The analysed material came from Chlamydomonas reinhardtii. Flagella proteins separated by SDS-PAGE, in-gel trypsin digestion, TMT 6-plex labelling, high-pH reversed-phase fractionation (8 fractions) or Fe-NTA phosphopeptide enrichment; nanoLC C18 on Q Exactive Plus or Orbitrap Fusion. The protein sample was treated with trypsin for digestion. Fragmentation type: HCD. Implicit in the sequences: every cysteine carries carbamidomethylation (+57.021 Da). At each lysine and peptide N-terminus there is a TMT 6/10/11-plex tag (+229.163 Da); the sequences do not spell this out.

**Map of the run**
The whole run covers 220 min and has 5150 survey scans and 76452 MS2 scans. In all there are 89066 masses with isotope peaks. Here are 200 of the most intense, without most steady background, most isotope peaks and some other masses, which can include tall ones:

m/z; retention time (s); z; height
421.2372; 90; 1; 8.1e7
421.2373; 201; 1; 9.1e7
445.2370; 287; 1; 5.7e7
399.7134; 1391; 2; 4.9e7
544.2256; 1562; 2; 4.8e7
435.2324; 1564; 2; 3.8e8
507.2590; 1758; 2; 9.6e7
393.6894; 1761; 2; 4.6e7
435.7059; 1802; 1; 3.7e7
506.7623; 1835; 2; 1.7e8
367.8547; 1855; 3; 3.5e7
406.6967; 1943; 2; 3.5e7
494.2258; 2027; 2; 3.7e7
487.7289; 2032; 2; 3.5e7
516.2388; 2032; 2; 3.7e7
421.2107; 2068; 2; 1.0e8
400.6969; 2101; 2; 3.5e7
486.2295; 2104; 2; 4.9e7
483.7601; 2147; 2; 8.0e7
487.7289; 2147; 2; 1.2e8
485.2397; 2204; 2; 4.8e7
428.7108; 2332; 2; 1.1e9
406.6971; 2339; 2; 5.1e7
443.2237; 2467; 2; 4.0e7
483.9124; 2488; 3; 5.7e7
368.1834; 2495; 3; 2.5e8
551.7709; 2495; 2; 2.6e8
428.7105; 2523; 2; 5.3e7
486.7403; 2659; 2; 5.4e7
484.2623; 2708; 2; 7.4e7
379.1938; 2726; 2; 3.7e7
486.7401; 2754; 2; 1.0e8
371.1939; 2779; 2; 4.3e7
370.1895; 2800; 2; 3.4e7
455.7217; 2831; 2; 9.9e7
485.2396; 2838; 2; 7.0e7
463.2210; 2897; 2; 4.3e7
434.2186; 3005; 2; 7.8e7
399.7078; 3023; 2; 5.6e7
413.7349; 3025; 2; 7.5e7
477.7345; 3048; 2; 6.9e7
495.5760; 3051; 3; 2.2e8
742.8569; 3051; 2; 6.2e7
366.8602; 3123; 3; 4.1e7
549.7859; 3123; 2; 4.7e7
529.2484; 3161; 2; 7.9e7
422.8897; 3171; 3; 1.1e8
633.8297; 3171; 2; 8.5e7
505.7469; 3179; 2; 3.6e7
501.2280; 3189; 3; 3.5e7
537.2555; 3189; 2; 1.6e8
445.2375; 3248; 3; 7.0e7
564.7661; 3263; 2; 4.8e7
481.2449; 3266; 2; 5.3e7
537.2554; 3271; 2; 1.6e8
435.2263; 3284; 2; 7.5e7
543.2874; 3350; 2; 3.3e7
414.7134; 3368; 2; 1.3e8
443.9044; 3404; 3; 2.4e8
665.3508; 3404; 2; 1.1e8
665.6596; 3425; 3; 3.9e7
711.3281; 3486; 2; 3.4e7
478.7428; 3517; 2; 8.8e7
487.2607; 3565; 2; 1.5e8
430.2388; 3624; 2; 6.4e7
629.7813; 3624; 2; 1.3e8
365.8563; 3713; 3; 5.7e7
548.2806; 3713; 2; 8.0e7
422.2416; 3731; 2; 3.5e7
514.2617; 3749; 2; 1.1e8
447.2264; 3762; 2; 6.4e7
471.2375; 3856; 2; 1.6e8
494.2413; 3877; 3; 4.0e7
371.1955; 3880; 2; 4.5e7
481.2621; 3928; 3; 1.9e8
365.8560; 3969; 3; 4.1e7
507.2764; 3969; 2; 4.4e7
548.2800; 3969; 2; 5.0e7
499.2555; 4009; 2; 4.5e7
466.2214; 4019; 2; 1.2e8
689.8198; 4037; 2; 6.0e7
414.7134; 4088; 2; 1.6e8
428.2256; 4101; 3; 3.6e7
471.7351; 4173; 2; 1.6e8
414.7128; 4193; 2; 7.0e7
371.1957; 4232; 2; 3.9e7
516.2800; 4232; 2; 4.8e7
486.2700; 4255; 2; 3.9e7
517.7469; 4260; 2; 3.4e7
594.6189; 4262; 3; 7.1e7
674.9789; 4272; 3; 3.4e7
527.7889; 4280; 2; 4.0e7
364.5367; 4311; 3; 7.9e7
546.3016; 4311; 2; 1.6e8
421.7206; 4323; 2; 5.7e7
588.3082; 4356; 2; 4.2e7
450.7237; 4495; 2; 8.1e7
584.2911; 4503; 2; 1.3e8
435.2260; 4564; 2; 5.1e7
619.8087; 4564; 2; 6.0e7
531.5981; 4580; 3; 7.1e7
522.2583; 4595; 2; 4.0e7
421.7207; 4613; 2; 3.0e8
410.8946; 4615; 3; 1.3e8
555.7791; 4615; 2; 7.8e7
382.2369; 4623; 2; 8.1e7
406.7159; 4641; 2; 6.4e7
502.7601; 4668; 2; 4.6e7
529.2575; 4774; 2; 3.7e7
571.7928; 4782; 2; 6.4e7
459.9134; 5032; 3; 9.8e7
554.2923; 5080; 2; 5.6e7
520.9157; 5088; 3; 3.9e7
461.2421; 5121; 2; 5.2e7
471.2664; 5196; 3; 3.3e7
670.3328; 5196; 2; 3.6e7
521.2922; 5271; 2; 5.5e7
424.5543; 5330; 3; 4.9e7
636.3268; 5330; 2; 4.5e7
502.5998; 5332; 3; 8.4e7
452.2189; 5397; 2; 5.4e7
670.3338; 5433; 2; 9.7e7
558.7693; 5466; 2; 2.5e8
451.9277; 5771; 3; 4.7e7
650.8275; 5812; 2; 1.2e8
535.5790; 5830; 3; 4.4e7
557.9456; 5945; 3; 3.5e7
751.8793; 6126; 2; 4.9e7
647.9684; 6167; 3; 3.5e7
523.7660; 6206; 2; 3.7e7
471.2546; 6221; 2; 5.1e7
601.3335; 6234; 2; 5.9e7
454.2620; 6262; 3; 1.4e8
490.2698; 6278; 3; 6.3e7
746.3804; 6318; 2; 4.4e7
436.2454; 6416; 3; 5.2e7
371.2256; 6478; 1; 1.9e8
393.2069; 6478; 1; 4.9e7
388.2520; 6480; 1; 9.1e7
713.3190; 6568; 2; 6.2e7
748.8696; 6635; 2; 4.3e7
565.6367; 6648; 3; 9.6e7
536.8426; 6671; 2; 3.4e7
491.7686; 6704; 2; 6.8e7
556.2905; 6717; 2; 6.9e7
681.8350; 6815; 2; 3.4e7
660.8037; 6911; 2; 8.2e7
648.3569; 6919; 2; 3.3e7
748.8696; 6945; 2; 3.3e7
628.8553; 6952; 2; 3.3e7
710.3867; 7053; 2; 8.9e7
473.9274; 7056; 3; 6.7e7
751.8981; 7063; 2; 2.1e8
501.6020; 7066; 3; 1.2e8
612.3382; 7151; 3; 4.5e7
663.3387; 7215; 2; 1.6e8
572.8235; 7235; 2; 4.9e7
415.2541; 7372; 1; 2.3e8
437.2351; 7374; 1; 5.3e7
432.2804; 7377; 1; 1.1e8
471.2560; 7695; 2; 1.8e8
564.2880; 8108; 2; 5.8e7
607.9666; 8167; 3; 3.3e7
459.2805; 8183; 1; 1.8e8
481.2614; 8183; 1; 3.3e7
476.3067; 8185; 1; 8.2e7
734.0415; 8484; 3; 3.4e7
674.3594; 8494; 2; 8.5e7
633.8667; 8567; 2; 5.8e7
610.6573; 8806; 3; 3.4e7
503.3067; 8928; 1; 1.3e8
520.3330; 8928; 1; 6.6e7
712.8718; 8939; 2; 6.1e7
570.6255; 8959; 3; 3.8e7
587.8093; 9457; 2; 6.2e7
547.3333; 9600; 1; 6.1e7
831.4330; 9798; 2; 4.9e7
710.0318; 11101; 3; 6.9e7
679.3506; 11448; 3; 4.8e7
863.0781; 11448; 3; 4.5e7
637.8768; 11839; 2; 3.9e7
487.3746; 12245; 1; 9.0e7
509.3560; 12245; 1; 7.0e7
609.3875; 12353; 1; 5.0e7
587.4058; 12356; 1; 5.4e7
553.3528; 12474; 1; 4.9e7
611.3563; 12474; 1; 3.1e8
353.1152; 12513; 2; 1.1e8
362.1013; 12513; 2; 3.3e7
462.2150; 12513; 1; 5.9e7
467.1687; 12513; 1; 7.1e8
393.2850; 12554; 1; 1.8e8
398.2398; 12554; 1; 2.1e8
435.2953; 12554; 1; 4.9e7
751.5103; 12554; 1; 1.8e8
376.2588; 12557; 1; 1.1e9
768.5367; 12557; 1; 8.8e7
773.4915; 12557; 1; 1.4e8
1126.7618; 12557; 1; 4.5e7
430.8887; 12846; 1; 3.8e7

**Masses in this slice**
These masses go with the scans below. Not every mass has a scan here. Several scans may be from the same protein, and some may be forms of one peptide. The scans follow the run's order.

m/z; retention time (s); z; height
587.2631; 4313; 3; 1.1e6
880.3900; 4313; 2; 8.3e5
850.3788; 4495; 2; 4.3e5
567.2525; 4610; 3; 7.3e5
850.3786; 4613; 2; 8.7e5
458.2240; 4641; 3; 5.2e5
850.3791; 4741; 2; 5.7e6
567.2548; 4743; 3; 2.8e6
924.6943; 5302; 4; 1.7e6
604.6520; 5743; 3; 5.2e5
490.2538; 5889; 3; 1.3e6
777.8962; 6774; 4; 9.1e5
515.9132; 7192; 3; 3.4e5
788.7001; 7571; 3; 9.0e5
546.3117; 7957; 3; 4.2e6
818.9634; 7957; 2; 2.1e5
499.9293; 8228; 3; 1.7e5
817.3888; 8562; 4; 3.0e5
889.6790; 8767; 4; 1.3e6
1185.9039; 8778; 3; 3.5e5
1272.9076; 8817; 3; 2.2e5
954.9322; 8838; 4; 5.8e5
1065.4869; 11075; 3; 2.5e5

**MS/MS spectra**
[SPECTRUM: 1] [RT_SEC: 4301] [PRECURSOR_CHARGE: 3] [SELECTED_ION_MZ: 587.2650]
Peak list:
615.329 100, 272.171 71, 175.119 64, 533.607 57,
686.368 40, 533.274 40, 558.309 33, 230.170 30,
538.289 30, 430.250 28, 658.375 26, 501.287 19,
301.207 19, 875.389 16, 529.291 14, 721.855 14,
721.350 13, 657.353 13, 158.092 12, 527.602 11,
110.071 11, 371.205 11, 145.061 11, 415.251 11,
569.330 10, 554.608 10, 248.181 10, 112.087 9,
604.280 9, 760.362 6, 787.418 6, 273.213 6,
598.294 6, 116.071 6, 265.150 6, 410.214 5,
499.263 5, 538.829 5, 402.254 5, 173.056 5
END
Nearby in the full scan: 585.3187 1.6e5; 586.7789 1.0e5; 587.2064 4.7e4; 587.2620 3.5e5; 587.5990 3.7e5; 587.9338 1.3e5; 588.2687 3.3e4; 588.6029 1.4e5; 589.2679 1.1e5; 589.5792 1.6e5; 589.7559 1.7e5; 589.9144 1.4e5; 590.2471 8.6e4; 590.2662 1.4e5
ID: AEAGGATN(deam)GSS(ph)TSSPR
P(correct): 0.40
Not ruled out: AEAGGATNGSSTSS(ph)PR with an M+1 precursor (confidence 0.25); AEAGGATNGSS(ph)TSSPR with an M+1 precursor (confidence 0.05); AEAGGATNGS(ph)STSSPR with an M+1 precursor (confidence 0.05); other (confidence 0.25)
What each peak is, taking the likeliest candidate: 112.087 (imm. R-NH3), 145.061 (int. GS), 158.092 (y1-NH3), 173.056 (int. N(deam)G), 175.119 (y1), 230.170 (whole tag), 272.171 (y2), 273.213 (a1), 301.207 (b1), 402.254 (a2), 430.250 (b2), 501.287 (b3), 554.608 (precursor-H3PO4(3+)), 558.309 (b4), 615.329 (b5), 658.375 (a6), 686.368 (b6), 760.362 (y8-H3PO4), 787.418 (b7), 875.389 (y9-H3PO4)

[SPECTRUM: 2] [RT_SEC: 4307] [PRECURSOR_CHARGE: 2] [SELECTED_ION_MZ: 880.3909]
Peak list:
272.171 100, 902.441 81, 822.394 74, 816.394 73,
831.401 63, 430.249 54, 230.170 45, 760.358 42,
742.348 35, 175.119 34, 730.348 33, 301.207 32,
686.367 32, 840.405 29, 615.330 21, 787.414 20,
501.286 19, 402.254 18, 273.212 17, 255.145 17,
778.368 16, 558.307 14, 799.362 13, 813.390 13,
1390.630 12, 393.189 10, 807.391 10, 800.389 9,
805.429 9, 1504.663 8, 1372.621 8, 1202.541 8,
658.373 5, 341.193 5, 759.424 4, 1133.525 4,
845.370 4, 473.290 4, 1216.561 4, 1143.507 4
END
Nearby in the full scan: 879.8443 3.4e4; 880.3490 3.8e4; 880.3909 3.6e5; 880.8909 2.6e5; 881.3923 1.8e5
ID: AEAGGAT(ph)N(deam)GSSTSSPR
P(correct): 0.60
Not ruled out: AEAGGATNGSSTSS(ph)PR with an M+1 precursor (confidence 0.25); other (confidence 0.15)
What each peak is, taking the likeliest candidate: 175.119 (y1), 230.170 (whole tag), 255.145 (y2-NH3), 272.171 (y2), 273.212 (a1), 301.207 (b1), 341.193 (y3-H2O), 402.254 (a2), 430.249 (b2), 473.290 (a3), 501.286 (b3), 558.307 (b4), 615.330 (b5), 658.373 (a6), 686.367 (b6), 760.358 (y8-H2O), 778.368 (y8), 831.401 (precursor-H3PO4(2+)), 1216.561 (b12-H3PO4), 1390.630 (b14-H3PO4)

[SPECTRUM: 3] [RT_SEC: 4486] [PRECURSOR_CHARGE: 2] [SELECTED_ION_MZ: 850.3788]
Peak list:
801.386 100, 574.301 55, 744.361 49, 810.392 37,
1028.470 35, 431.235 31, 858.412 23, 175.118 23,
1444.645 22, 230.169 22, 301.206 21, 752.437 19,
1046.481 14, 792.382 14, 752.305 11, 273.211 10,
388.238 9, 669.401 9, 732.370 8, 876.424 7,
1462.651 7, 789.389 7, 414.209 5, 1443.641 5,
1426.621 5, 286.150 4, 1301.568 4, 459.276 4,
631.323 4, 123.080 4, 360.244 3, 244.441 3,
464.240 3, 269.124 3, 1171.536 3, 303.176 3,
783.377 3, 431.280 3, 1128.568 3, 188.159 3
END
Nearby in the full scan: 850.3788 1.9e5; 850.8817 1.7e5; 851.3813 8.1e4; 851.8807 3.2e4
ID: ASADGTGS(ph)PSEGAQR
P(correct): 0.95
What each peak is: 175.118 (y1), 230.169 (whole tag), 273.211 (a1), 286.150 (y2-NH3), 301.206 (b1), 303.176 (y2), 360.244 (a2), 388.238 (b2), 414.209 (y4-NH3), 431.235 (y4), 431.280 (a3), 459.276 (b3), 574.301 (b4), 631.323 (b5), 732.370 (b6), 744.361 (y7), 789.389 (b7), 801.386 (precursor-H3PO4(2+)), 858.412 (b8-H3PO4), 1028.470 (y11-H3PO4), 1171.536 (b11-H3PO4), 1301.568 (y14-H3PO4)

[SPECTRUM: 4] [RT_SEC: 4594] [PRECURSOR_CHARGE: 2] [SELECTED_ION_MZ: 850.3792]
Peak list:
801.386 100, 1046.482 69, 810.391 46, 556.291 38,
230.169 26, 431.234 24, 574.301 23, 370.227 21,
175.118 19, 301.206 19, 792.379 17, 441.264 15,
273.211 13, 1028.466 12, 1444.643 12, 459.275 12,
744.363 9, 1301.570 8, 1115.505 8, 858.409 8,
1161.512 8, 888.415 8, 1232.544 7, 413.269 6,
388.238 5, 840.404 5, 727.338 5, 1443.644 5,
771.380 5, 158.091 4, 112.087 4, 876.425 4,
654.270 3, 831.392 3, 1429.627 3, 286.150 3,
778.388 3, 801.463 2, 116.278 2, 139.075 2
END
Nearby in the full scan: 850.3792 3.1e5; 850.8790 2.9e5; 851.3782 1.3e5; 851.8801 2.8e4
The same precursor as scan 3, but 2 min later. A modification may sit on another residue here, which would move the fragments between the two sites. Recurring here: scan 3's b1, y1, y4 and y7.
ID: AS(ph)ADGTGSPSEGAQR
P(correct): 0.99
What each peak is: 112.087 (imm. R-NH3), 158.091 (y1-NH3), 175.118 (y1), 230.169 (whole tag), 273.211 (a1), 286.150 (y2-NH3), 301.206 (b1), 370.227 (b2-H3PO4), 431.234 (y4), 441.264 (b3-H3PO4), 556.291 (b4-H3PO4), 654.270 (b4), 727.338 (y7-NH3), 744.363 (y7), 771.380 (b7-H3PO4), 801.386 (precursor-H3PO4(2+)), 831.392 (y8), 858.409 (b8-H3PO4), 888.415 (y9), 1028.466 (y11-H2O), 1046.482 (y11), 1161.512 (y12), 1232.544 (y13), 1301.570 (y14-H3PO4)

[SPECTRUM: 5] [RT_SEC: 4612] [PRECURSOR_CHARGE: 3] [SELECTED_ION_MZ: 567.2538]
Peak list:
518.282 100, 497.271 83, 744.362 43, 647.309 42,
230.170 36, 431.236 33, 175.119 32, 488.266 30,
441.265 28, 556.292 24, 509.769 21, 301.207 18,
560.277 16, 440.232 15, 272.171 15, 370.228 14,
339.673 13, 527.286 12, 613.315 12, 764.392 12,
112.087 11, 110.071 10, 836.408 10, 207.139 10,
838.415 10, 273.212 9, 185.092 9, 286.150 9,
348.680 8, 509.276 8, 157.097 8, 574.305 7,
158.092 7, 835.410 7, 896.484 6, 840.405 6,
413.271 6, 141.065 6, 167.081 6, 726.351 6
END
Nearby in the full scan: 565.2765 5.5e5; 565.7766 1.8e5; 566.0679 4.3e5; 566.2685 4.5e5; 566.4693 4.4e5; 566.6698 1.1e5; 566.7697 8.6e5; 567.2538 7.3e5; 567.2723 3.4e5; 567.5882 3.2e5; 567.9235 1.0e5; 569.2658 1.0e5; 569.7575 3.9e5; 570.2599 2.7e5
Same neutral mass as scan 3, at another charge, but 2 min later. A modification may sit on another residue here, which would move the fragments between the two sites. The peaks in common include scan 3's b1, y1, y4 and y7.
ID: AS(ph)ADGTGSPSEGAQR
P(correct): 0.95
What each peak is: 112.087 (imm. R-NH3), 158.092 (y1-NH3), 175.119 (y1), 230.170 (whole tag), 273.212 (a1), 286.150 (y2-NH3), 301.207 (b1), 370.228 (b2-H3PO4), 431.236 (y4), 441.265 (b3-H3PO4), 556.292 (b4-H3PO4), 560.277 (y5), 613.315 (b5-H3PO4), 647.309 (y6), 726.351 (y7-H2O), 744.362 (y7)

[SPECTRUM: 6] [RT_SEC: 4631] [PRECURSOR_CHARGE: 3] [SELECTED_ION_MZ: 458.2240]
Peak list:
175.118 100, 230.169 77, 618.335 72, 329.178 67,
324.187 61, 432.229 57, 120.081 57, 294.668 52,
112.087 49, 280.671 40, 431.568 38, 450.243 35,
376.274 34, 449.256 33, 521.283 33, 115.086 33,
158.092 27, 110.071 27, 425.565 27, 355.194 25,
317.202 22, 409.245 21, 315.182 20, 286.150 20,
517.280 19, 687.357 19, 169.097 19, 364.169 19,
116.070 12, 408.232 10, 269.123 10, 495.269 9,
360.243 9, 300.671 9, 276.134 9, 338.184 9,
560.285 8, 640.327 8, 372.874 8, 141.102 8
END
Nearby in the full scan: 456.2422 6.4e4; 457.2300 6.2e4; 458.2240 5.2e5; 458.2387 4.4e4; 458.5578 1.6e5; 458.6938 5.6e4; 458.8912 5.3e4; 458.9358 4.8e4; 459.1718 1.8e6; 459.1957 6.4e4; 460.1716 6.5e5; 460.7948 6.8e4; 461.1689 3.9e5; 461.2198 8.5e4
ID: SDRS(ph)PAFQR
P(correct): 0.99
What each peak is: 112.087 (imm. R-NH3), 120.081 (imm. F), 141.102 (int. PA-CO), 158.092 (y1-NH3), 169.097 (int. PA), 175.118 (y1), 230.169 (whole tag), 276.134 (int. FQ), 286.150 (y2-NH3), 294.668 (b3(2+)), 317.202 (b1), 329.178 (b4-H3PO4(2+)), 425.565 (precursor-H3PO4(3+)), 432.229 (b2), 450.243 (y3), 521.283 (y4), 618.335 (y5), 687.357 (y6-H3PO4)

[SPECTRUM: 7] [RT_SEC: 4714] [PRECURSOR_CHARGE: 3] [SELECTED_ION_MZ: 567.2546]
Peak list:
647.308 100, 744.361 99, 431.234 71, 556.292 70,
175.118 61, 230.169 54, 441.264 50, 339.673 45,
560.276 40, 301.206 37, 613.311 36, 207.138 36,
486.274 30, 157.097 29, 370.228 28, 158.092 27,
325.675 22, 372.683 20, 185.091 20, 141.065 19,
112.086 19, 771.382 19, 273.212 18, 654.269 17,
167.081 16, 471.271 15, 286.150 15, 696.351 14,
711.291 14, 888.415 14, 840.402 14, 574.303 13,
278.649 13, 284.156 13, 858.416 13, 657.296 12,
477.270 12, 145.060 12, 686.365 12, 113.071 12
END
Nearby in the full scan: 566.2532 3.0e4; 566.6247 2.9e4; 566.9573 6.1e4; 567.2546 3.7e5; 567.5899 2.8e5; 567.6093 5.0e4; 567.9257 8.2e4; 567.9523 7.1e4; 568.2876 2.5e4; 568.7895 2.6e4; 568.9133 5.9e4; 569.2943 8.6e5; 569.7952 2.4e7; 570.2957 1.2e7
The same neutral mass as scan 3, at another charge, but 4 min later. A modification may sit on another residue here, which would move the fragments between the two sites. The peaks in common include that scan's b1, y1, y4 and y7.
ID: AS(ph)ADGTGSPSEGAQR
P(correct): 0.99
What each peak is: 112.086 (imm. R-NH3), 145.060 (int. GS), 157.097 (int. SP-CO), 158.092 (y1-NH3), 167.081 (int. SP-H2O), 175.118 (y1), 185.091 (int. SP), 230.169 (whole tag), 273.212 (a1), 286.150 (y2-NH3), 301.206 (b1), 370.228 (b2-H3PO4), 372.683 (y7(2+)), 431.234 (y4), 441.264 (b3-H3PO4), 556.292 (b4-H3PO4), 560.276 (y5), 613.311 (b5-H3PO4), 647.308 (y6), 654.269 (b4), 711.291 (b5), 744.361 (y7), 771.382 (b7-H3PO4), 858.416 (b8-H3PO4), 888.415 (y9)

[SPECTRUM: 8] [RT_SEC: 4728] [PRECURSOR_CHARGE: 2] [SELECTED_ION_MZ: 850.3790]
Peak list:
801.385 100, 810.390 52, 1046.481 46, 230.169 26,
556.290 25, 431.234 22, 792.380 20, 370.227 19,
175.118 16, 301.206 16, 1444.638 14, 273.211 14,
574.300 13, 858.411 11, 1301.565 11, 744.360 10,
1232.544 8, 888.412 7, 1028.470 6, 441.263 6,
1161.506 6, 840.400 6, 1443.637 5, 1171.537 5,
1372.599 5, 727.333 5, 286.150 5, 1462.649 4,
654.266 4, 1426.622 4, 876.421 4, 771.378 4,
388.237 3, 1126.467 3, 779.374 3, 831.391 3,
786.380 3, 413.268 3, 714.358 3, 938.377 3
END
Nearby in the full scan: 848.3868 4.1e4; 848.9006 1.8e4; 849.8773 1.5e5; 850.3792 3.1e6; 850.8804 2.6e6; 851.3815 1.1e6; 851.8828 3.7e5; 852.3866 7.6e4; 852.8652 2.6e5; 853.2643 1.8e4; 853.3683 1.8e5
Same precursor as scan 4, but 2 min later. The peaks in common include that scan's y1, y4, y7, y8, y9, y11, y12 and y13.
ID: AS(ph)ADGTGSPSEGAQR
P(correct): 0.99
What each peak is: 175.118 (y1), 230.169 (whole tag), 273.211 (a1), 286.150 (y2-NH3), 301.206 (b1), 370.227 (b2-H3PO4), 431.234 (y4), 441.263 (b3-H3PO4), 556.290 (b4-H3PO4), 654.266 (b4), 714.358 (b6-H3PO4), 727.333 (y7-NH3), 744.360 (y7), 771.378 (b7-H3PO4), 801.385 (precursor-H3PO4(2+)), 831.391 (y8), 858.411 (b8-H3PO4), 888.412 (y9), 938.377 (b8-H2O), 1028.470 (y11-H2O), 1046.481 (y11), 1161.506 (y12), 1171.537 (b11-H3PO4), 1232.544 (y13), 1301.565 (y14-H3PO4)

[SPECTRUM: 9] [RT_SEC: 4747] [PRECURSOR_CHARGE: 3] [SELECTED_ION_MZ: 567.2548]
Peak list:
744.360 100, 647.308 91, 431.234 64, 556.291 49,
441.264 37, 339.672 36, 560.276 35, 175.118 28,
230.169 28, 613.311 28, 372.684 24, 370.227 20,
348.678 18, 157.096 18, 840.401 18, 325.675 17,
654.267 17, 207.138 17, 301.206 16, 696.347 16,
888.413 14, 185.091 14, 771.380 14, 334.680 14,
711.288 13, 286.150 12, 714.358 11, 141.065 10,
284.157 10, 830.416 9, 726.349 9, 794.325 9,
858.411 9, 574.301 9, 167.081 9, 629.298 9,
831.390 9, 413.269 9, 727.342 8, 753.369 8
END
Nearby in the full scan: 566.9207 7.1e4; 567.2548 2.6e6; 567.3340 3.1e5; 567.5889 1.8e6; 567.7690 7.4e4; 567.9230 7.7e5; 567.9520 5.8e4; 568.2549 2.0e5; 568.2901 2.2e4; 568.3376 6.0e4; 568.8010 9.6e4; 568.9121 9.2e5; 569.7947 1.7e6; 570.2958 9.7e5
Same neutral mass as scan 3, at another charge, but 4 min later. A modification may sit on another residue here, which would move the fragments between the two sites. Recurring here: scan 3's b1, y1, y4 and y7.
ID: AS(ph)ADGTGSPSEGAQR
P(correct): 0.99
What each peak is: 157.096 (int. SP-CO), 167.081 (int. SP-H2O), 175.118 (y1), 185.091 (int. SP), 230.169 (whole tag), 286.150 (y2-NH3), 301.206 (b1), 370.227 (b2-H3PO4), 372.684 (y7(2+)), 431.234 (y4), 441.264 (b3-H3PO4), 556.291 (b4-H3PO4), 560.276 (y5), 613.311 (b5-H3PO4), 629.298 (y6-H2O), 647.308 (y6), 654.267 (b4), 711.288 (b5), 714.358 (b6-H3PO4), 726.349 (y7-H2O), 744.360 (y7), 771.380 (b7-H3PO4), 794.325 (b6-H2O), 831.390 (y8), 858.411 (b8-H3PO4), 888.413 (y9)

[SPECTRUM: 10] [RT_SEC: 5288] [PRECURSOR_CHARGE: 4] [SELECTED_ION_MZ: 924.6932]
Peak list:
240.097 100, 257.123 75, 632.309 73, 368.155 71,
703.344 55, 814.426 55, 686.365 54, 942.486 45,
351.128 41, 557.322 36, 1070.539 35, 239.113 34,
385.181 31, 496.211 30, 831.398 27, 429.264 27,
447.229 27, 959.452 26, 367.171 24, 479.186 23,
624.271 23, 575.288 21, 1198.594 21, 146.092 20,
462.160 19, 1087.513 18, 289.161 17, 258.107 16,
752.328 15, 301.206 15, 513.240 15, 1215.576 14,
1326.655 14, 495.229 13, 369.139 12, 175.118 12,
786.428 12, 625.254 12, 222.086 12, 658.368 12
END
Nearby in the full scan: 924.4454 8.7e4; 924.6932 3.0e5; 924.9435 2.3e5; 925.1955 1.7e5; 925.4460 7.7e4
ID: AQQEQQQQQQQEQQQQQQQQQQAGGAGTGGR with an M+1 precursor
P(correct): 0.95
What each peak is: 175.118 (y1), 240.097 (int. QE-H2O), 257.123 (int. QQ), 258.107 (int. QE), 289.161 (y3), 301.206 (b1), 385.181 (int. QQQ), 429.264 (b2), 447.229 (y5), 513.240 (int. QQQQ), 557.322 (b3), 575.288 (y7), 632.309 (y8), 658.368 (a4), 686.365 (b4), 703.344 (y9), 786.428 (a5), 814.426 (b5), 831.398 (y10), 942.486 (b6), 959.452 (y11), 1070.539 (b7), 1087.513 (y12), 1198.594 (b8), 1215.576 (y13), 1326.655 (b9)

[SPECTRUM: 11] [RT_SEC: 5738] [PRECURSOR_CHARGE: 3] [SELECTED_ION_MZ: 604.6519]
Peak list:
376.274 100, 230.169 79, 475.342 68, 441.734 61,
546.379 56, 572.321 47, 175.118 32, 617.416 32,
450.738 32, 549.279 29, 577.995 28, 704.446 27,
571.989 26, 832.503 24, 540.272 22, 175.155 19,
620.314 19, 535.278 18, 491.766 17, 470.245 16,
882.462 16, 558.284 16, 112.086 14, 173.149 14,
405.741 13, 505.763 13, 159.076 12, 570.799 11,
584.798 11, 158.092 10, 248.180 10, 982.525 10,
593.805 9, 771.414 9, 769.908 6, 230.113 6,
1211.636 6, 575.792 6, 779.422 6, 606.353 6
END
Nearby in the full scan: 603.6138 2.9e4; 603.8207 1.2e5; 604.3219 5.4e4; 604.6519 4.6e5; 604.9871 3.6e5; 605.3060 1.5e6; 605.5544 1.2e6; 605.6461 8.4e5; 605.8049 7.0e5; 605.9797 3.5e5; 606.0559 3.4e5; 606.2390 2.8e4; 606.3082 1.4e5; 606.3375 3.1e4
ID: S(ph)RPASGDGASAAVK
P(correct): 0.50
Not ruled out: SRPAS(ph)GDGASAAVK (confidence 0.45)
The fragments leave the site open.
What each peak is, taking the likeliest candidate: 112.086 (imm. R-NH3), 159.076 (int. AS), 230.113 (int. ASA), 230.169 (whole tag), 376.274 (y1), 441.734 (b7-H3PO4(2+)), 470.245 (b8-H3PO4(2+)), 475.342 (y2), 505.763 (b9-H3PO4(2+)), 546.379 (y3), 549.279 (b10-H3PO4(2+)), 571.989 (precursor-H3PO4(3+)), 572.321 (precursor-H3PO4(3+)+i), 584.798 (b11-H3PO4(2+)), 617.416 (y4), 620.314 (b12-H3PO4(2+)), 704.446 (y5), 832.503 (y7), 882.462 (b7-H3PO4)

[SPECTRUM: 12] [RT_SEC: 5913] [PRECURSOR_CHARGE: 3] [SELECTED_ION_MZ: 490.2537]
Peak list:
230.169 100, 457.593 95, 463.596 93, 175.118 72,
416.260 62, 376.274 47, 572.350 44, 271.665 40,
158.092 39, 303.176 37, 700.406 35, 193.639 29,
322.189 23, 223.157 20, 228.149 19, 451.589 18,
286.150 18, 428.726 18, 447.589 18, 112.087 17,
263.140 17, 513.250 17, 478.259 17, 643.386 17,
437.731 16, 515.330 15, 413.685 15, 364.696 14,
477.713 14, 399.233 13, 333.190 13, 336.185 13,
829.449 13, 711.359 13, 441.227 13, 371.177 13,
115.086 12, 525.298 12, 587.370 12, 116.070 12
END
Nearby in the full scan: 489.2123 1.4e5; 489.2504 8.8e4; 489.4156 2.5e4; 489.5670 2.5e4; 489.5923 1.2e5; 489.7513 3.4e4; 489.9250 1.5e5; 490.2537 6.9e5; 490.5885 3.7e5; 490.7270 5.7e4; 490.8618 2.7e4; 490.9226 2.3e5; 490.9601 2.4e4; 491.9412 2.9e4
ID: RS(ph)SEGAGVLGAR
P(correct): 0.55
Not ruled out: RSS(ph)EGAGVLGAR (confidence 0.45)
The fragments leave the site open.
What each peak is, taking the likeliest candidate: 112.087 (imm. R-NH3), 158.092 (y1-NH3), 175.118 (y1), 193.639 (b1(2+)), 228.149 (b2-H3PO4(2+)), 230.169 (whole tag), 271.665 (b3-H3PO4(2+)), 286.150 (y3-NH3), 303.176 (y3), 336.185 (b4-H3PO4(2+)), 364.696 (b5-H3PO4(2+)), 399.233 (y4-NH3), 413.685 (b5(2+)), 416.260 (y4), 428.726 (b7-H3PO4(2+)), 457.593 (precursor-H3PO4(3+)), 477.713 (b7(2+)), 478.259 (b8-H3PO4(2+)), 515.330 (y5), 572.350 (y6), 643.386 (y7), 700.406 (y8), 829.449 (y9)

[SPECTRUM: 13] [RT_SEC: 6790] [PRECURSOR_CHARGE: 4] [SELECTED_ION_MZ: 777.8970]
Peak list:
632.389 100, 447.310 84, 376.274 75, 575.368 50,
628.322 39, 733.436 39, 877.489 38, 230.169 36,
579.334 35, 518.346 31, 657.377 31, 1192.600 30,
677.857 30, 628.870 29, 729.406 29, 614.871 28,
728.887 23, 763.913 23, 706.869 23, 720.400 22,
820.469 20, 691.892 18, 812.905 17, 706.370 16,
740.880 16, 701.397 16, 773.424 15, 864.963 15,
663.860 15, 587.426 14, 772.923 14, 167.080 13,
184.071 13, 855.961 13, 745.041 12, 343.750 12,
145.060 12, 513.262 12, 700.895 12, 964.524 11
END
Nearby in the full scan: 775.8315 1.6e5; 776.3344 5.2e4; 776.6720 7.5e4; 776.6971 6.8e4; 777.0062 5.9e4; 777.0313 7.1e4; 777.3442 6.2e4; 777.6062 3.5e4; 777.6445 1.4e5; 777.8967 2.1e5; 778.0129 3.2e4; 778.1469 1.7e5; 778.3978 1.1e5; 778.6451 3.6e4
ID: KVSS(ph)SGGGGVGSGSTTAGGGGSGSTGGAAK with an M+1 precursor
P(correct): 0.35
Not ruled out: KVSSS(ph)GGGGVGSGSTTAGGGGSGSTGGAAK with an M+1 precursor (confidence 0.30); KVS(ph)SSGGGGVGSGSTTAGGGGSGSTGGAAK with an M+1 precursor (confidence 0.30)
The fragments leave the site open.
What each peak is, taking the likeliest candidate: 145.060 (int. SG), 230.169 (whole tag), 343.750 (b2(2+)), 376.274 (y1), 447.310 (y2), 518.346 (y3), 575.368 (y4), 579.334 (b9-H3PO4(2+)), 587.426 (b1), 628.322 (b9(2+)), 628.870 (b10-H3PO4(2+)), 632.389 (y5), 657.377 (b11-H3PO4(2+)), 677.857 (b10(2+)), 700.895 (b12-H3PO4(2+)), 701.397 (b12-H3PO4(2+)+i), 706.370 (b11(2+)), 706.869 (b11(2+)+i), 729.406 (b13-H3PO4(2+)), 733.436 (y6), 740.880 (b12-H2O(2+)), 772.923 (b14-H3PO4(2+)), 773.424 (b14-H3PO4(2+)+i), 812.905 (b14-H2O(2+)), 820.469 (y7), 877.489 (y8), 964.524 (y9), 1192.600 (y13)

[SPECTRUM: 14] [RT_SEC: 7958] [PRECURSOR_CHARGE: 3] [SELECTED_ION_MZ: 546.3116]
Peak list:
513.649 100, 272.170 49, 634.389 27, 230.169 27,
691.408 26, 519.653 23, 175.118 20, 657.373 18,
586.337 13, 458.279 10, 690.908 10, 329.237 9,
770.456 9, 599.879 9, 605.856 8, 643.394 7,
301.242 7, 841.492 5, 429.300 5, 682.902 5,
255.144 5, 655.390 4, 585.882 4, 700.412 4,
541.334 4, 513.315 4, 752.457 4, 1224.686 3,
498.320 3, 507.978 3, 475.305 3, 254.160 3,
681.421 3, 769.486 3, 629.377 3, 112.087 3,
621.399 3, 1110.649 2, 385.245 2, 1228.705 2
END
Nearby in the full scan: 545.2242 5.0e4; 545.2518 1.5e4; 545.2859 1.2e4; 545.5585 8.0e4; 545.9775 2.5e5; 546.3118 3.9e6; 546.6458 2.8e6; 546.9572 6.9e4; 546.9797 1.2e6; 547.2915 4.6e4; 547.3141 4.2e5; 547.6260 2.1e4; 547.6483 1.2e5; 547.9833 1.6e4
ID: VEQALAKS(ph)PR
P(correct): 0.99
What each peak is: 112.087 (imm. R-NH3), 175.118 (y1), 230.169 (whole tag), 254.160 (y2-H2O), 255.144 (y2-NH3), 272.170 (y2), 301.242 (a1), 329.237 (b1), 385.245 (y5-H3PO4(2+)), 429.300 (int. AK), 458.279 (b2), 513.649 (precursor-H3PO4(3+)), 541.334 (y8-H3PO4(2+)), 586.337 (b3), 599.879 (b7(2+)), 605.856 (y9-H3PO4(2+)), 629.377 (a4), 634.389 (b8-H3PO4(2+)), 657.373 (b4), 769.486 (y5-H3PO4), 770.456 (b5), 841.492 (b6)

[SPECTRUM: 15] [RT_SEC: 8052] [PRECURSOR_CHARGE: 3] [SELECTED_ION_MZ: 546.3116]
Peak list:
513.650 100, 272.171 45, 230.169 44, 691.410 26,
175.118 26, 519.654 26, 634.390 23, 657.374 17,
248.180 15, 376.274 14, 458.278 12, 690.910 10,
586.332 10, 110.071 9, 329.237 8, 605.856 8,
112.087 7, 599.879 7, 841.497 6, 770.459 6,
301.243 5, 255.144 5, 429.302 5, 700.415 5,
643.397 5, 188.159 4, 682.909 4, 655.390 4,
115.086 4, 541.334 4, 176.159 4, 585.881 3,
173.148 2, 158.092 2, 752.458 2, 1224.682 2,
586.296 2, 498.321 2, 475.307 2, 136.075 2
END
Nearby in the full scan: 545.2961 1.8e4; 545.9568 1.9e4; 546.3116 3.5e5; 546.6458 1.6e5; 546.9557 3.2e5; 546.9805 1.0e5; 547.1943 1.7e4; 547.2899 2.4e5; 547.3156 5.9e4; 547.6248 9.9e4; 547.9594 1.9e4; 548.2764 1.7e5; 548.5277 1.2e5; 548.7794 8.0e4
Same precursor as scan 14, but 2 min later. The peaks in common include that scan's b2, b3, b4, b5, b6, b7(2+), y1 and y2.
ID: VEQALAKS(ph)PR
P(correct): 0.99
What each peak is: 112.087 (imm. R-NH3), 158.092 (y1-NH3), 175.118 (y1), 230.169 (whole tag), 255.144 (y2-NH3), 272.171 (y2), 301.243 (a1), 329.237 (b1), 429.302 (int. AK), 458.278 (b2), 513.650 (precursor-H3PO4(3+)), 541.334 (y8-H3PO4(2+)), 586.332 (b3), 599.879 (b7(2+)), 605.856 (y9-H3PO4(2+)), 634.390 (b8-H3PO4(2+)), 657.374 (b4), 682.909 (b9-H3PO4(2+)), 770.459 (b5), 841.497 (b6)

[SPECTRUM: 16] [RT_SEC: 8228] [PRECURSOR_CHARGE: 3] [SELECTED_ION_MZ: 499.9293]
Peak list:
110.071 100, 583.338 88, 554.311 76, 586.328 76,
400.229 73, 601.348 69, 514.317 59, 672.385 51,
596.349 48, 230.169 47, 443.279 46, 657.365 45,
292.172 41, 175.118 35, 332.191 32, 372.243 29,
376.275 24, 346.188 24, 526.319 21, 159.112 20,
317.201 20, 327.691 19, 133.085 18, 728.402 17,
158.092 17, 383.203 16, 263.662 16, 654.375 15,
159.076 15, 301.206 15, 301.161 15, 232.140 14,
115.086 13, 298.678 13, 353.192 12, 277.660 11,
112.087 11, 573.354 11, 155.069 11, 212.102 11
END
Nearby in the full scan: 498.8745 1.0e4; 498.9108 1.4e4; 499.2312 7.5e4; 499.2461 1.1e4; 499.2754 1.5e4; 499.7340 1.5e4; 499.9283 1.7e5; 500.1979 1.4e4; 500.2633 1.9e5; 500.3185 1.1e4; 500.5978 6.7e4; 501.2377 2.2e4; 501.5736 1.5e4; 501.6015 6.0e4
ID: AAAASAAASVVS(ph)GR
P(correct): 0.90
What each peak is: 112.087 (imm. R-NH3), 158.092 (y1-NH3), 159.076 (int. AS), 175.118 (y1), 230.169 (whole tag), 232.140 (y2), 301.161 (y3-H3PO4), 301.206 (b1), 372.243 (b2), 400.229 (y4-H3PO4), 443.279 (b3), 514.317 (b4), 573.354 (a5), 583.338 (b5-H2O), 586.328 (y6-H3PO4), 601.348 (b5), 654.375 (b6-H2O), 657.365 (y7-H3PO4), 672.385 (b6), 728.402 (y8-H3PO4)

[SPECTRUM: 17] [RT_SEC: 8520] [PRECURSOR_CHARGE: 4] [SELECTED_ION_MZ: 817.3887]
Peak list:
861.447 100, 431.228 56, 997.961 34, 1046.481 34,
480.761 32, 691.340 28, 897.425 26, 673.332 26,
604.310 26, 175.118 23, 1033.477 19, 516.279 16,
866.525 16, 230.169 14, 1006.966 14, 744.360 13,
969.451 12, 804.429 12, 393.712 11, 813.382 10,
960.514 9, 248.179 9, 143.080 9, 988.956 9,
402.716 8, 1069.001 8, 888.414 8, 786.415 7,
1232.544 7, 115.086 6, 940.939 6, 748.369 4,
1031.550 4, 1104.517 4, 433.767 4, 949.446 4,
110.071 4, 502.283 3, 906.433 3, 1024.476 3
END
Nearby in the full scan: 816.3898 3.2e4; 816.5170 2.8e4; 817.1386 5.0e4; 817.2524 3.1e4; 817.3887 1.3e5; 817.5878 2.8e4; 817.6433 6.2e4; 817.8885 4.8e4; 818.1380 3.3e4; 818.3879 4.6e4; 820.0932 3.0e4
ID: SDTASLGVAAAGGSPAPRAS(ph)ADGTGSPSEGAQR with an M+1 precursor
P(correct): 0.50
Not ruled out: SDTASLGVAAAGGS(ph)PAPRASADGTGSPSEGAQR with an M+1 precursor (confidence 0.45)
The fragments leave the site open.
What each peak is, taking the likeliest candidate: 115.086 (int. AA-CO), 143.080 (int. AA), 175.118 (y1), 230.169 (whole tag), 604.310 (b4), 673.332 (b5-H2O), 691.340 (b5), 744.360 (y7), 786.415 (b6-H2O), 804.429 (b6), 813.382 (y8-H2O), 861.447 (b7), 888.414 (y9), 897.425 (y19-H3PO4(2+)), 940.939 (y20-H3PO4(2+)), 960.514 (b8), 969.451 (y21-H3PO4(2+)), 997.961 (y22-H3PO4(2+)), 1031.550 (b9), 1033.477 (y23-H3PO4(2+)), 1046.481 (y11), 1069.001 (y24-H3PO4(2+)), 1104.517 (y25-H3PO4(2+)), 1232.544 (y13)

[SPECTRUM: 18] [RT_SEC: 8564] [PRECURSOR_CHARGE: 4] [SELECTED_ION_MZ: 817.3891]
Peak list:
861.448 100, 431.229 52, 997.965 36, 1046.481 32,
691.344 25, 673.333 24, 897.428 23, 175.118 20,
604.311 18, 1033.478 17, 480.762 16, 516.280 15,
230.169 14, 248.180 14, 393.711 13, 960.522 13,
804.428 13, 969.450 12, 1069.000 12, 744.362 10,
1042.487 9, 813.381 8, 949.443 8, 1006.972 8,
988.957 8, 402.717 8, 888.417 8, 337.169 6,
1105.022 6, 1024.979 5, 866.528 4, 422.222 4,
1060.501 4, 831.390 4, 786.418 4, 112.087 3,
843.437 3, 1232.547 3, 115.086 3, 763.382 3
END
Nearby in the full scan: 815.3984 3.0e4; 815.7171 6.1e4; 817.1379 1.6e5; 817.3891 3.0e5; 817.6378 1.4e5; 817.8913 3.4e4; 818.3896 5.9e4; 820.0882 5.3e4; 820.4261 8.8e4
ID: SDTASLGVAAAGGSPAPRAS(ph)ADGTGSPSEGAQR with an M+1 precursor
P(correct): 0.85
Not ruled out: SDTASLGVAAAGGS(ph)PAPRASADGTGSPSEGAQR with an M+1 precursor (confidence 0.15)
The fragments leave the site open.
What each peak is, taking the likeliest candidate: 112.087 (imm. R-NH3), 175.118 (y1), 230.169 (whole tag), 604.311 (b4), 673.333 (b5-H2O), 691.344 (b5), 744.362 (y7), 786.418 (b6-H2O), 804.428 (b6), 813.381 (y8-H2O), 831.390 (y8), 843.437 (b7-H2O), 861.448 (b7), 888.417 (y9), 897.428 (y19-H3PO4(2+)), 960.522 (b8), 969.450 (y21-H3PO4(2+)), 997.965 (y22-H3PO4(2+)), 1033.478 (y23-H3PO4(2+)), 1046.481 (y11), 1069.000 (y24-H3PO4(2+)), 1232.547 (y13)

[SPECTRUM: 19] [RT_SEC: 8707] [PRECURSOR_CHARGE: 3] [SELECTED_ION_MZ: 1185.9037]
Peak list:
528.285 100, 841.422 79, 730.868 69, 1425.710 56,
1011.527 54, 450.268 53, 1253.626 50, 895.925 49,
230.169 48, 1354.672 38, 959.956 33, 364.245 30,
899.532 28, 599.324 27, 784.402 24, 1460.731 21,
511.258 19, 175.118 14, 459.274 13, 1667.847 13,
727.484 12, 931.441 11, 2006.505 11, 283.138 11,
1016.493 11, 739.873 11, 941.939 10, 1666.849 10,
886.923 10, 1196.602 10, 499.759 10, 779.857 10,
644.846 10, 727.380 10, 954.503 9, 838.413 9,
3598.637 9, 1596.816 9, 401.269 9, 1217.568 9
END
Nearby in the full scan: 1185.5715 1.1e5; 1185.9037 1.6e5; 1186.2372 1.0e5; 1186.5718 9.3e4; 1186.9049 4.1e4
ID: AKSGDGGT(ph)SSGN(deam)GTGDAGLATGGQGLGGGAAPGQAR with an M+1 precursor
P(correct): 0.90
What each peak is: 175.118 (y1), 230.169 (whole tag), 283.138 (int. PGQ), 364.245 (b3-H2O(2+)), 450.268 (b5-H2O(2+)), 459.274 (b5(2+)), 511.258 (y5-NH3), 528.285 (y5), 599.324 (y6), 644.846 (b10-H3PO4(2+)), 727.380 (y8), 727.484 (b3-H2O), 730.868 (b12-H3PO4(2+)), 779.857 (b12(2+)), 784.402 (y9), 838.413 (b15-H3PO4(2+)), 841.422 (y10), 895.925 (b16-H3PO4(2+)), 899.532 (b5-H2O), 931.441 (b17-H3PO4(2+)), 954.503 (y11), 959.956 (b18-H3PO4(2+)), 1011.527 (y12), 1016.493 (b19-H3PO4(2+)), 1196.602 (y14), 1253.626 (y15), 1354.672 (y16), 1425.710 (y17), 1460.731 (b12-H3PO4), 1666.849 (y20), 1667.847 (y20+i)

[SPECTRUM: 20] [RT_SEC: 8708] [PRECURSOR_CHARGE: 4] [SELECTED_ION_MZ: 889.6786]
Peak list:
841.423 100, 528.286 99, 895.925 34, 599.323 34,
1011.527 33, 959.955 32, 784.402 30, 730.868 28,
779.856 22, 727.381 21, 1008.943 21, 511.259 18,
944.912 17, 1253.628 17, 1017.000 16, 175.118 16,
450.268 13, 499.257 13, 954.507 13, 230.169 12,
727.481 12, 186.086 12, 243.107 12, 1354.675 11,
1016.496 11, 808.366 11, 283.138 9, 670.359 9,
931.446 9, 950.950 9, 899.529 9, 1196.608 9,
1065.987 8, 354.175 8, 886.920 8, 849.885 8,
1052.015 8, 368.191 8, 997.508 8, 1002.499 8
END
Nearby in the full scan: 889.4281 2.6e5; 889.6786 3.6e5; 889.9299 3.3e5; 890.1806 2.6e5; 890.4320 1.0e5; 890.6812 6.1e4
ID: AKS(ph)GDGGTSSGNGTGDAGLATGGQGLGGGAAPGQAR with an M+2 precursor
P(correct): 0.90
What each peak is: 175.118 (y1), 186.086 (int. GQ), 230.169 (whole tag), 243.107 (int. GGQ), 283.138 (int. PGQ), 354.175 (int. APGQ), 450.268 (b5-H3PO4(2+)), 499.257 (b5(2+)), 511.259 (y5-NH3), 528.286 (y5), 599.323 (y6), 670.359 (y7), 727.381 (y8), 727.481 (b3-H3PO4), 784.402 (y9), 841.423 (y10), 849.885 (b14-NH3(2+)), 899.529 (b5-H3PO4), 954.507 (y11), 997.508 (b5), 1011.527 (y12), 1196.608 (y14), 1253.628 (y15), 1354.675 (y16)

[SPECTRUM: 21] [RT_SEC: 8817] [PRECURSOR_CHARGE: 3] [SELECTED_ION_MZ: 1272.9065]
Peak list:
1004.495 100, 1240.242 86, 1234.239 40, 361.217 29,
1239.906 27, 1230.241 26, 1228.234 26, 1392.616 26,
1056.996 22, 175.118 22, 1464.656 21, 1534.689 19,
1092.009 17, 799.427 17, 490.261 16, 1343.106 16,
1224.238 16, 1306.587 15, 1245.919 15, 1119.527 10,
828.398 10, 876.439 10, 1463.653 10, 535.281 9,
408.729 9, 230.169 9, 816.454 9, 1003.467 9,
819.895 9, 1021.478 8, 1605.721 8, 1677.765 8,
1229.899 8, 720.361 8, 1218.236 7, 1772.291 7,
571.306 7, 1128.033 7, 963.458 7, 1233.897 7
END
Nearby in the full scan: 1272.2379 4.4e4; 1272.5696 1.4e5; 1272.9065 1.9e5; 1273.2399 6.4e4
ID: GTGSQRPSS(ph)AGGGAGSEGPGSSAAAASGEDGAGSLEESVR with an M+2 precursor
P(correct): 0.55
Not ruled out: GTGSQRPS(ph)SAGGGAGSEGPGSSAAAASGEDGAGSLEESVR with an M+2 precursor (confidence 0.35)
The fragments leave the site open.
What each peak is, taking the likeliest candidate: 175.118 (y1), 230.169 (whole tag), 361.217 (y3), 408.729 (b6(2+)), 490.261 (y4), 535.281 (b9-H3PO4(2+)), 720.361 (b15-H3PO4(2+)), 799.427 (b6-NH3), 816.454 (b6), 828.398 (b17-H3PO4(2+)), 876.439 (y8), 1004.495 (y10), 1092.009 (b24-H3PO4(2+)), 1119.527 (y11), 1392.616 (y14), 1463.653 (y15), 1464.656 (y15+i), 1534.689 (y16), 1605.721 (y17)

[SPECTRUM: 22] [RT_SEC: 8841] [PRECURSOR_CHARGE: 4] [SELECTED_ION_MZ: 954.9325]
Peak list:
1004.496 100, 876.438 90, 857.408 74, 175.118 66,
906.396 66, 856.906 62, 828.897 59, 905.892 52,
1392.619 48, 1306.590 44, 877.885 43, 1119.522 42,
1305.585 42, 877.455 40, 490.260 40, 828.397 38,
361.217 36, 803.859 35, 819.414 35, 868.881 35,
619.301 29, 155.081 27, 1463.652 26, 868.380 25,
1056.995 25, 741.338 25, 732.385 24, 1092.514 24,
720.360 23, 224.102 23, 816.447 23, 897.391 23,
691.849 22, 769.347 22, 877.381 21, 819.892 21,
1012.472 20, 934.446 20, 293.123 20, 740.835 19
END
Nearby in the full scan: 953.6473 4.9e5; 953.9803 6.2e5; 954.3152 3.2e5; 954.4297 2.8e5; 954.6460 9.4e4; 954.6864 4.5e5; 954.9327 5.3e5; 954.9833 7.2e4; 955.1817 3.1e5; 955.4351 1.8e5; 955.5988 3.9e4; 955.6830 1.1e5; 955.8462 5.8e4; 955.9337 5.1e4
ID: GTGSQRPSS(ph)AGGGAGSEGPGSSAAAASGEDGAGSLEESVR with an M+2 precursor
P(correct): 0.45
Not ruled out: GTGSQRPS(ph)SAGGGAGSEGPGSSAAAASGEDGAGSLEESVR with an M+2 precursor (confidence 0.40); other (confidence 0.15)
The fragments leave the site open.
What each peak is, taking the likeliest candidate: 155.081 (int. GP), 175.118 (y1), 361.217 (y3), 490.260 (y4), 619.301 (y5), 691.849 (b14-H3PO4(2+)), 720.360 (b15-H3PO4(2+)), 732.385 (y6), 740.835 (b14(2+)), 741.338 (b14(2+)+i), 769.347 (b15(2+)), 803.859 (b16-H2O(2+)), 816.447 (b6), 819.414 (y7), 828.397 (b17-H3PO4(2+)), 828.897 (b17-H3PO4(2+)+i), 856.906 (b18-H3PO4(2+)), 857.408 (b18-H3PO4(2+)+i), 868.380 (b17-H2O(2+)), 868.881 (b17-H2O(2+)+i), 876.438 (y8), 877.381 (b17(2+)), 877.885 (b17(2+)+i), 905.892 (b18(2+)), 906.396 (b18(2+)+i), 1004.496 (y10), 1119.522 (y11), 1305.585 (y13), 1306.590 (y13+i), 1392.619 (y14), 1463.652 (y15)

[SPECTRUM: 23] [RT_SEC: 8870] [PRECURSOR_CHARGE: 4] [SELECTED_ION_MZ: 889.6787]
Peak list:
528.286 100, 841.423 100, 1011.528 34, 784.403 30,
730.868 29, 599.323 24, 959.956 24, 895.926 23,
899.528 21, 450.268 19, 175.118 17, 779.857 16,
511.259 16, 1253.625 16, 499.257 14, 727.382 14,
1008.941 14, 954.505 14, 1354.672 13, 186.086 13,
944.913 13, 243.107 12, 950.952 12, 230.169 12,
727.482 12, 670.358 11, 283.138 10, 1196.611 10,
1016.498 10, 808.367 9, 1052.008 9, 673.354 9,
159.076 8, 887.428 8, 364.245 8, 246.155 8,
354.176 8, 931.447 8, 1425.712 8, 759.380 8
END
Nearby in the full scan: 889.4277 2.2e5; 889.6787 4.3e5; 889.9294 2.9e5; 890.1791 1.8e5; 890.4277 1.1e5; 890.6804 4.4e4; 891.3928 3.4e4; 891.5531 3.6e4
ID: AKSGDGGT(ph)SSGN(deam)GTGDAGLATGGQGLGGGAAPGQAR with an M+1 precursor
P(correct): 0.90
What each peak is: 159.076 (int. GT), 175.118 (y1), 186.086 (int. GQ), 230.169 (whole tag), 243.107 (int. GGQ), 246.155 (y2), 283.138 (int. PGQ), 354.176 (int. APGQ), 364.245 (b3-H2O(2+)), 450.268 (b5-H2O(2+)), 511.259 (y5-NH3), 528.286 (y5), 599.323 (y6), 670.358 (y7), 673.354 (b11-H3PO4(2+)), 727.382 (y8), 727.482 (b3-H2O), 730.868 (b12-H3PO4(2+)), 759.380 (b13-H3PO4(2+)), 779.857 (b12(2+)), 784.403 (y9), 808.367 (b13(2+)), 841.423 (y10), 895.926 (b16-H3PO4(2+)), 899.528 (b5-H2O), 931.447 (b17-H3PO4(2+)), 944.913 (b16(2+)), 954.505 (y11), 959.956 (b18-H3PO4(2+)), 1008.941 (b18(2+)), 1011.528 (y12), 1016.498 (b19-H3PO4(2+)), 1052.008 (b20-H3PO4(2+)), 1196.611 (y14), 1253.625 (y15), 1354.672 (y16), 1425.712 (y17)

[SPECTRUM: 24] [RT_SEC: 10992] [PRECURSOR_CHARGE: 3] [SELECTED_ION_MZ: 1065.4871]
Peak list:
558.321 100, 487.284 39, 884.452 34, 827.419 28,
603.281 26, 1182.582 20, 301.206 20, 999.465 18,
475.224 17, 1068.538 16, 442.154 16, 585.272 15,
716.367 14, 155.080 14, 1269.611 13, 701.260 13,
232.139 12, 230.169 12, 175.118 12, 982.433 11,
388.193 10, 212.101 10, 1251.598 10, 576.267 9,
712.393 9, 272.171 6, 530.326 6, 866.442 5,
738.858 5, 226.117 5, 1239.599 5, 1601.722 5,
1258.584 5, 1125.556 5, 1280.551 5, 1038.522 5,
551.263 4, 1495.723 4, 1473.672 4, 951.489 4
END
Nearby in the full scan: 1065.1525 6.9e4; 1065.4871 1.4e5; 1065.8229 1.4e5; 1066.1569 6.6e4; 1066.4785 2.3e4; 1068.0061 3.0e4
ID: AWAPGN(deam)GDTSASAGAGPGASGGPSPALGASSS(ph)GR with an M+1 precursor
P(correct): 0.90
What each peak is: 155.080 (int. PG), 175.118 (y1), 212.101 (int. GPG), 226.117 (int. APG), 230.169 (whole tag), 232.139 (y2), 301.206 (b1), 388.193 (y4-H3PO4), 442.154 (int. PGN(deam)GD), 475.224 (y5-H3PO4), 487.284 (b2), 530.326 (a3), 558.321 (b3), 603.281 (y7-H3PO4), 701.260 (y7), 712.393 (b5), 716.367 (y8-H3PO4), 827.419 (b6), 982.433 (y10), 999.465 (b8), 1068.538 (y12-H3PO4), 1125.556 (y13-H3PO4), 1182.582 (y14-H3PO4), 1258.584 (b11), 1269.611 (y15-H3PO4), 1280.551 (y14), 1473.672 (b14), 1601.722 (b16)

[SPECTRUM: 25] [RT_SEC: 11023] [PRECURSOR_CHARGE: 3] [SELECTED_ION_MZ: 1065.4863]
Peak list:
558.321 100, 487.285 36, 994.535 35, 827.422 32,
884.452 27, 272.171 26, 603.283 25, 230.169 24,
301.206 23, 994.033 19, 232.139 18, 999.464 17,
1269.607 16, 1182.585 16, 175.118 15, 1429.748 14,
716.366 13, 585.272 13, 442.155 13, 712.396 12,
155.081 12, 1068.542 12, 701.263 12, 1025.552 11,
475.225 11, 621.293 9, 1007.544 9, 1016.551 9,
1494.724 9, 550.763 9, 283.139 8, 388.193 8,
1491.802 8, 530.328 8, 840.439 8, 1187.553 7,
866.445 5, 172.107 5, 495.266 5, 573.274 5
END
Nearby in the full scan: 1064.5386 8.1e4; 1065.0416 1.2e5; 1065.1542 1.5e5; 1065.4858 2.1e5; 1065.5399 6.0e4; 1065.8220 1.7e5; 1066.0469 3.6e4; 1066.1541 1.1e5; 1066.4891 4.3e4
ID: AWAPGN(deam)GDTSASAGAGPGASGGPSPALGAS(ph)SSGR with an M+1 precursor
P(correct): 0.90
What each peak is: 155.081 (int. PG), 175.118 (y1), 230.169 (whole tag), 232.139 (y2), 283.139 (int. GAGP), 301.206 (b1), 388.193 (y4-H2O), 442.155 (int. PGN(deam)GD), 475.225 (y5-H3PO4), 487.285 (b2), 530.328 (a3), 558.321 (b3), 603.283 (y7-H3PO4), 701.263 (y7), 712.396 (b5), 716.366 (y8-H3PO4), 827.422 (b6), 884.452 (b7), 999.464 (b8), 1068.542 (y12-H3PO4), 1182.585 (y14-H3PO4), 1187.553 (b10), 1269.607 (y15-H3PO4), 1494.724 (y18-H3PO4)

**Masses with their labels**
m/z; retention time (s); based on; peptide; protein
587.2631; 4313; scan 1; AEAGGATN(deam)GSS(ph)TSSPR (only a guess); PLAT domain-containing protein (A0A2K3DWS6), if the peptide is right
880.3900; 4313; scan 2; AEAGGAT(ph)N(deam)GSSTSSPR (modification uncertain); PLAT domain-containing protein (A0A2K3DWS6)
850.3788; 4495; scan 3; ASADGTGS(ph)PSEGAQR; PLAT domain-containing protein (A0A2K3DWS6)
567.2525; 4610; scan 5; AS(ph)ADGTGSPSEGAQR; PLAT domain-containing protein (A0A2K3DWS6)
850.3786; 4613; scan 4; AS(ph)ADGTGSPSEGAQR; PLAT domain-containing protein (A0A2K3DWS6)
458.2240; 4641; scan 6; SDRS(ph)PAFQR; PLAT domain-containing protein (A0A2K3DWS6)
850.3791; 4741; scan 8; AS(ph)ADGTGSPSEGAQR; PLAT domain-containing protein (A0A2K3DWS6)
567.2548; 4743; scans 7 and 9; AS(ph)ADGTGSPSEGAQR; PLAT domain-containing protein (A0A2K3DWS6)
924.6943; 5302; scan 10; AQQEQQQQQQQEQQQQQQQQQQAGGAGTGGR with an M+1 precursor; PLAT domain-containing protein (A0A2K3DWS6)
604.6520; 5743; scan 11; S(ph)RPASGDGASAAVK (site uncertain); PLAT domain-containing protein (A0A2K3DWS6)
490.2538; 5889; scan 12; RS(ph)SEGAGVLGAR (site uncertain); PLAT domain-containing protein (A0A2K3DWS6)
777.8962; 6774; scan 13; KVSS(ph)SGGGGVGSGSTTAGGGGSGSTGGAAK with an M+1 precursor (site uncertain); PLAT domain-containing protein (A0A2K3DWS6)
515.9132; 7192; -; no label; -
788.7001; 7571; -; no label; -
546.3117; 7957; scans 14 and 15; VEQALAKS(ph)PR; PLAT domain-containing protein (A0A2K3DWS6)
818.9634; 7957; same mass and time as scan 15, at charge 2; VEQALAKS(ph)PR; PLAT domain-containing protein (A0A2K3DWS6)
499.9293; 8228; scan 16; AAAASAAASVVS(ph)GR; PLAT domain-containing protein (A0A2K3DWS6)
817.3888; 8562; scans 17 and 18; SDTASLGVAAAGGSPAPRAS(ph)ADGTGSPSEGAQR with an M+1 precursor (site uncertain); PLAT domain-containing protein (A0A2K3DWS6)
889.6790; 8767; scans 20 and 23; AKSGDGGT(ph)SSGN(deam)GTGDAGLATGGQGLGGGAAPGQAR with an M+1 precursor; PLAT domain-containing protein (A0A2K3DWS6)
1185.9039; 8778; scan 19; AKSGDGGT(ph)SSGN(deam)GTGDAGLATGGQGLGGGAAPGQAR with an M+1 precursor; PLAT domain-containing protein (A0A2K3DWS6)
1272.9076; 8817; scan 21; GTGSQRPSS(ph)AGGGAGSEGPGSSAAAASGEDGAGSLEESVR with an M+2 precursor (site uncertain); PLAT domain-containing protein (A0A2K3DWS6)
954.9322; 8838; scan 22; GTGSQRPSS(ph)AGGGAGSEGPGSSAAAASGEDGAGSLEESVR with an M+2 precursor (site uncertain); PLAT domain-containing protein (A0A2K3DWS6)
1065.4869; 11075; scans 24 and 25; AWAPGN(deam)GDTSASAGAGPGASGGPSPALGASSS(ph)GR with an M+1 precursor; PLAT domain-containing protein (A0A2K3DWS6)

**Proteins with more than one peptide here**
- Scans 2, 3, 4, 5, 6, 7, 8, 9, 10, 11, 12, 13, 14, 15, 16, 17, 18, 19, 20, 21, 22, 23, 24 and 25: 13 peptides of PLAT domain-containing protein (CHLRE_03g166800v5, A0A2K3DWS6). These scans cover residues 345-378, 399-414, 603-633, 667-702, 740-748, 929-940, 1057-1089, 1234-1287, 1533-1546 and 1716-1755 of its 1904 residues. Scan 1 may belong here too.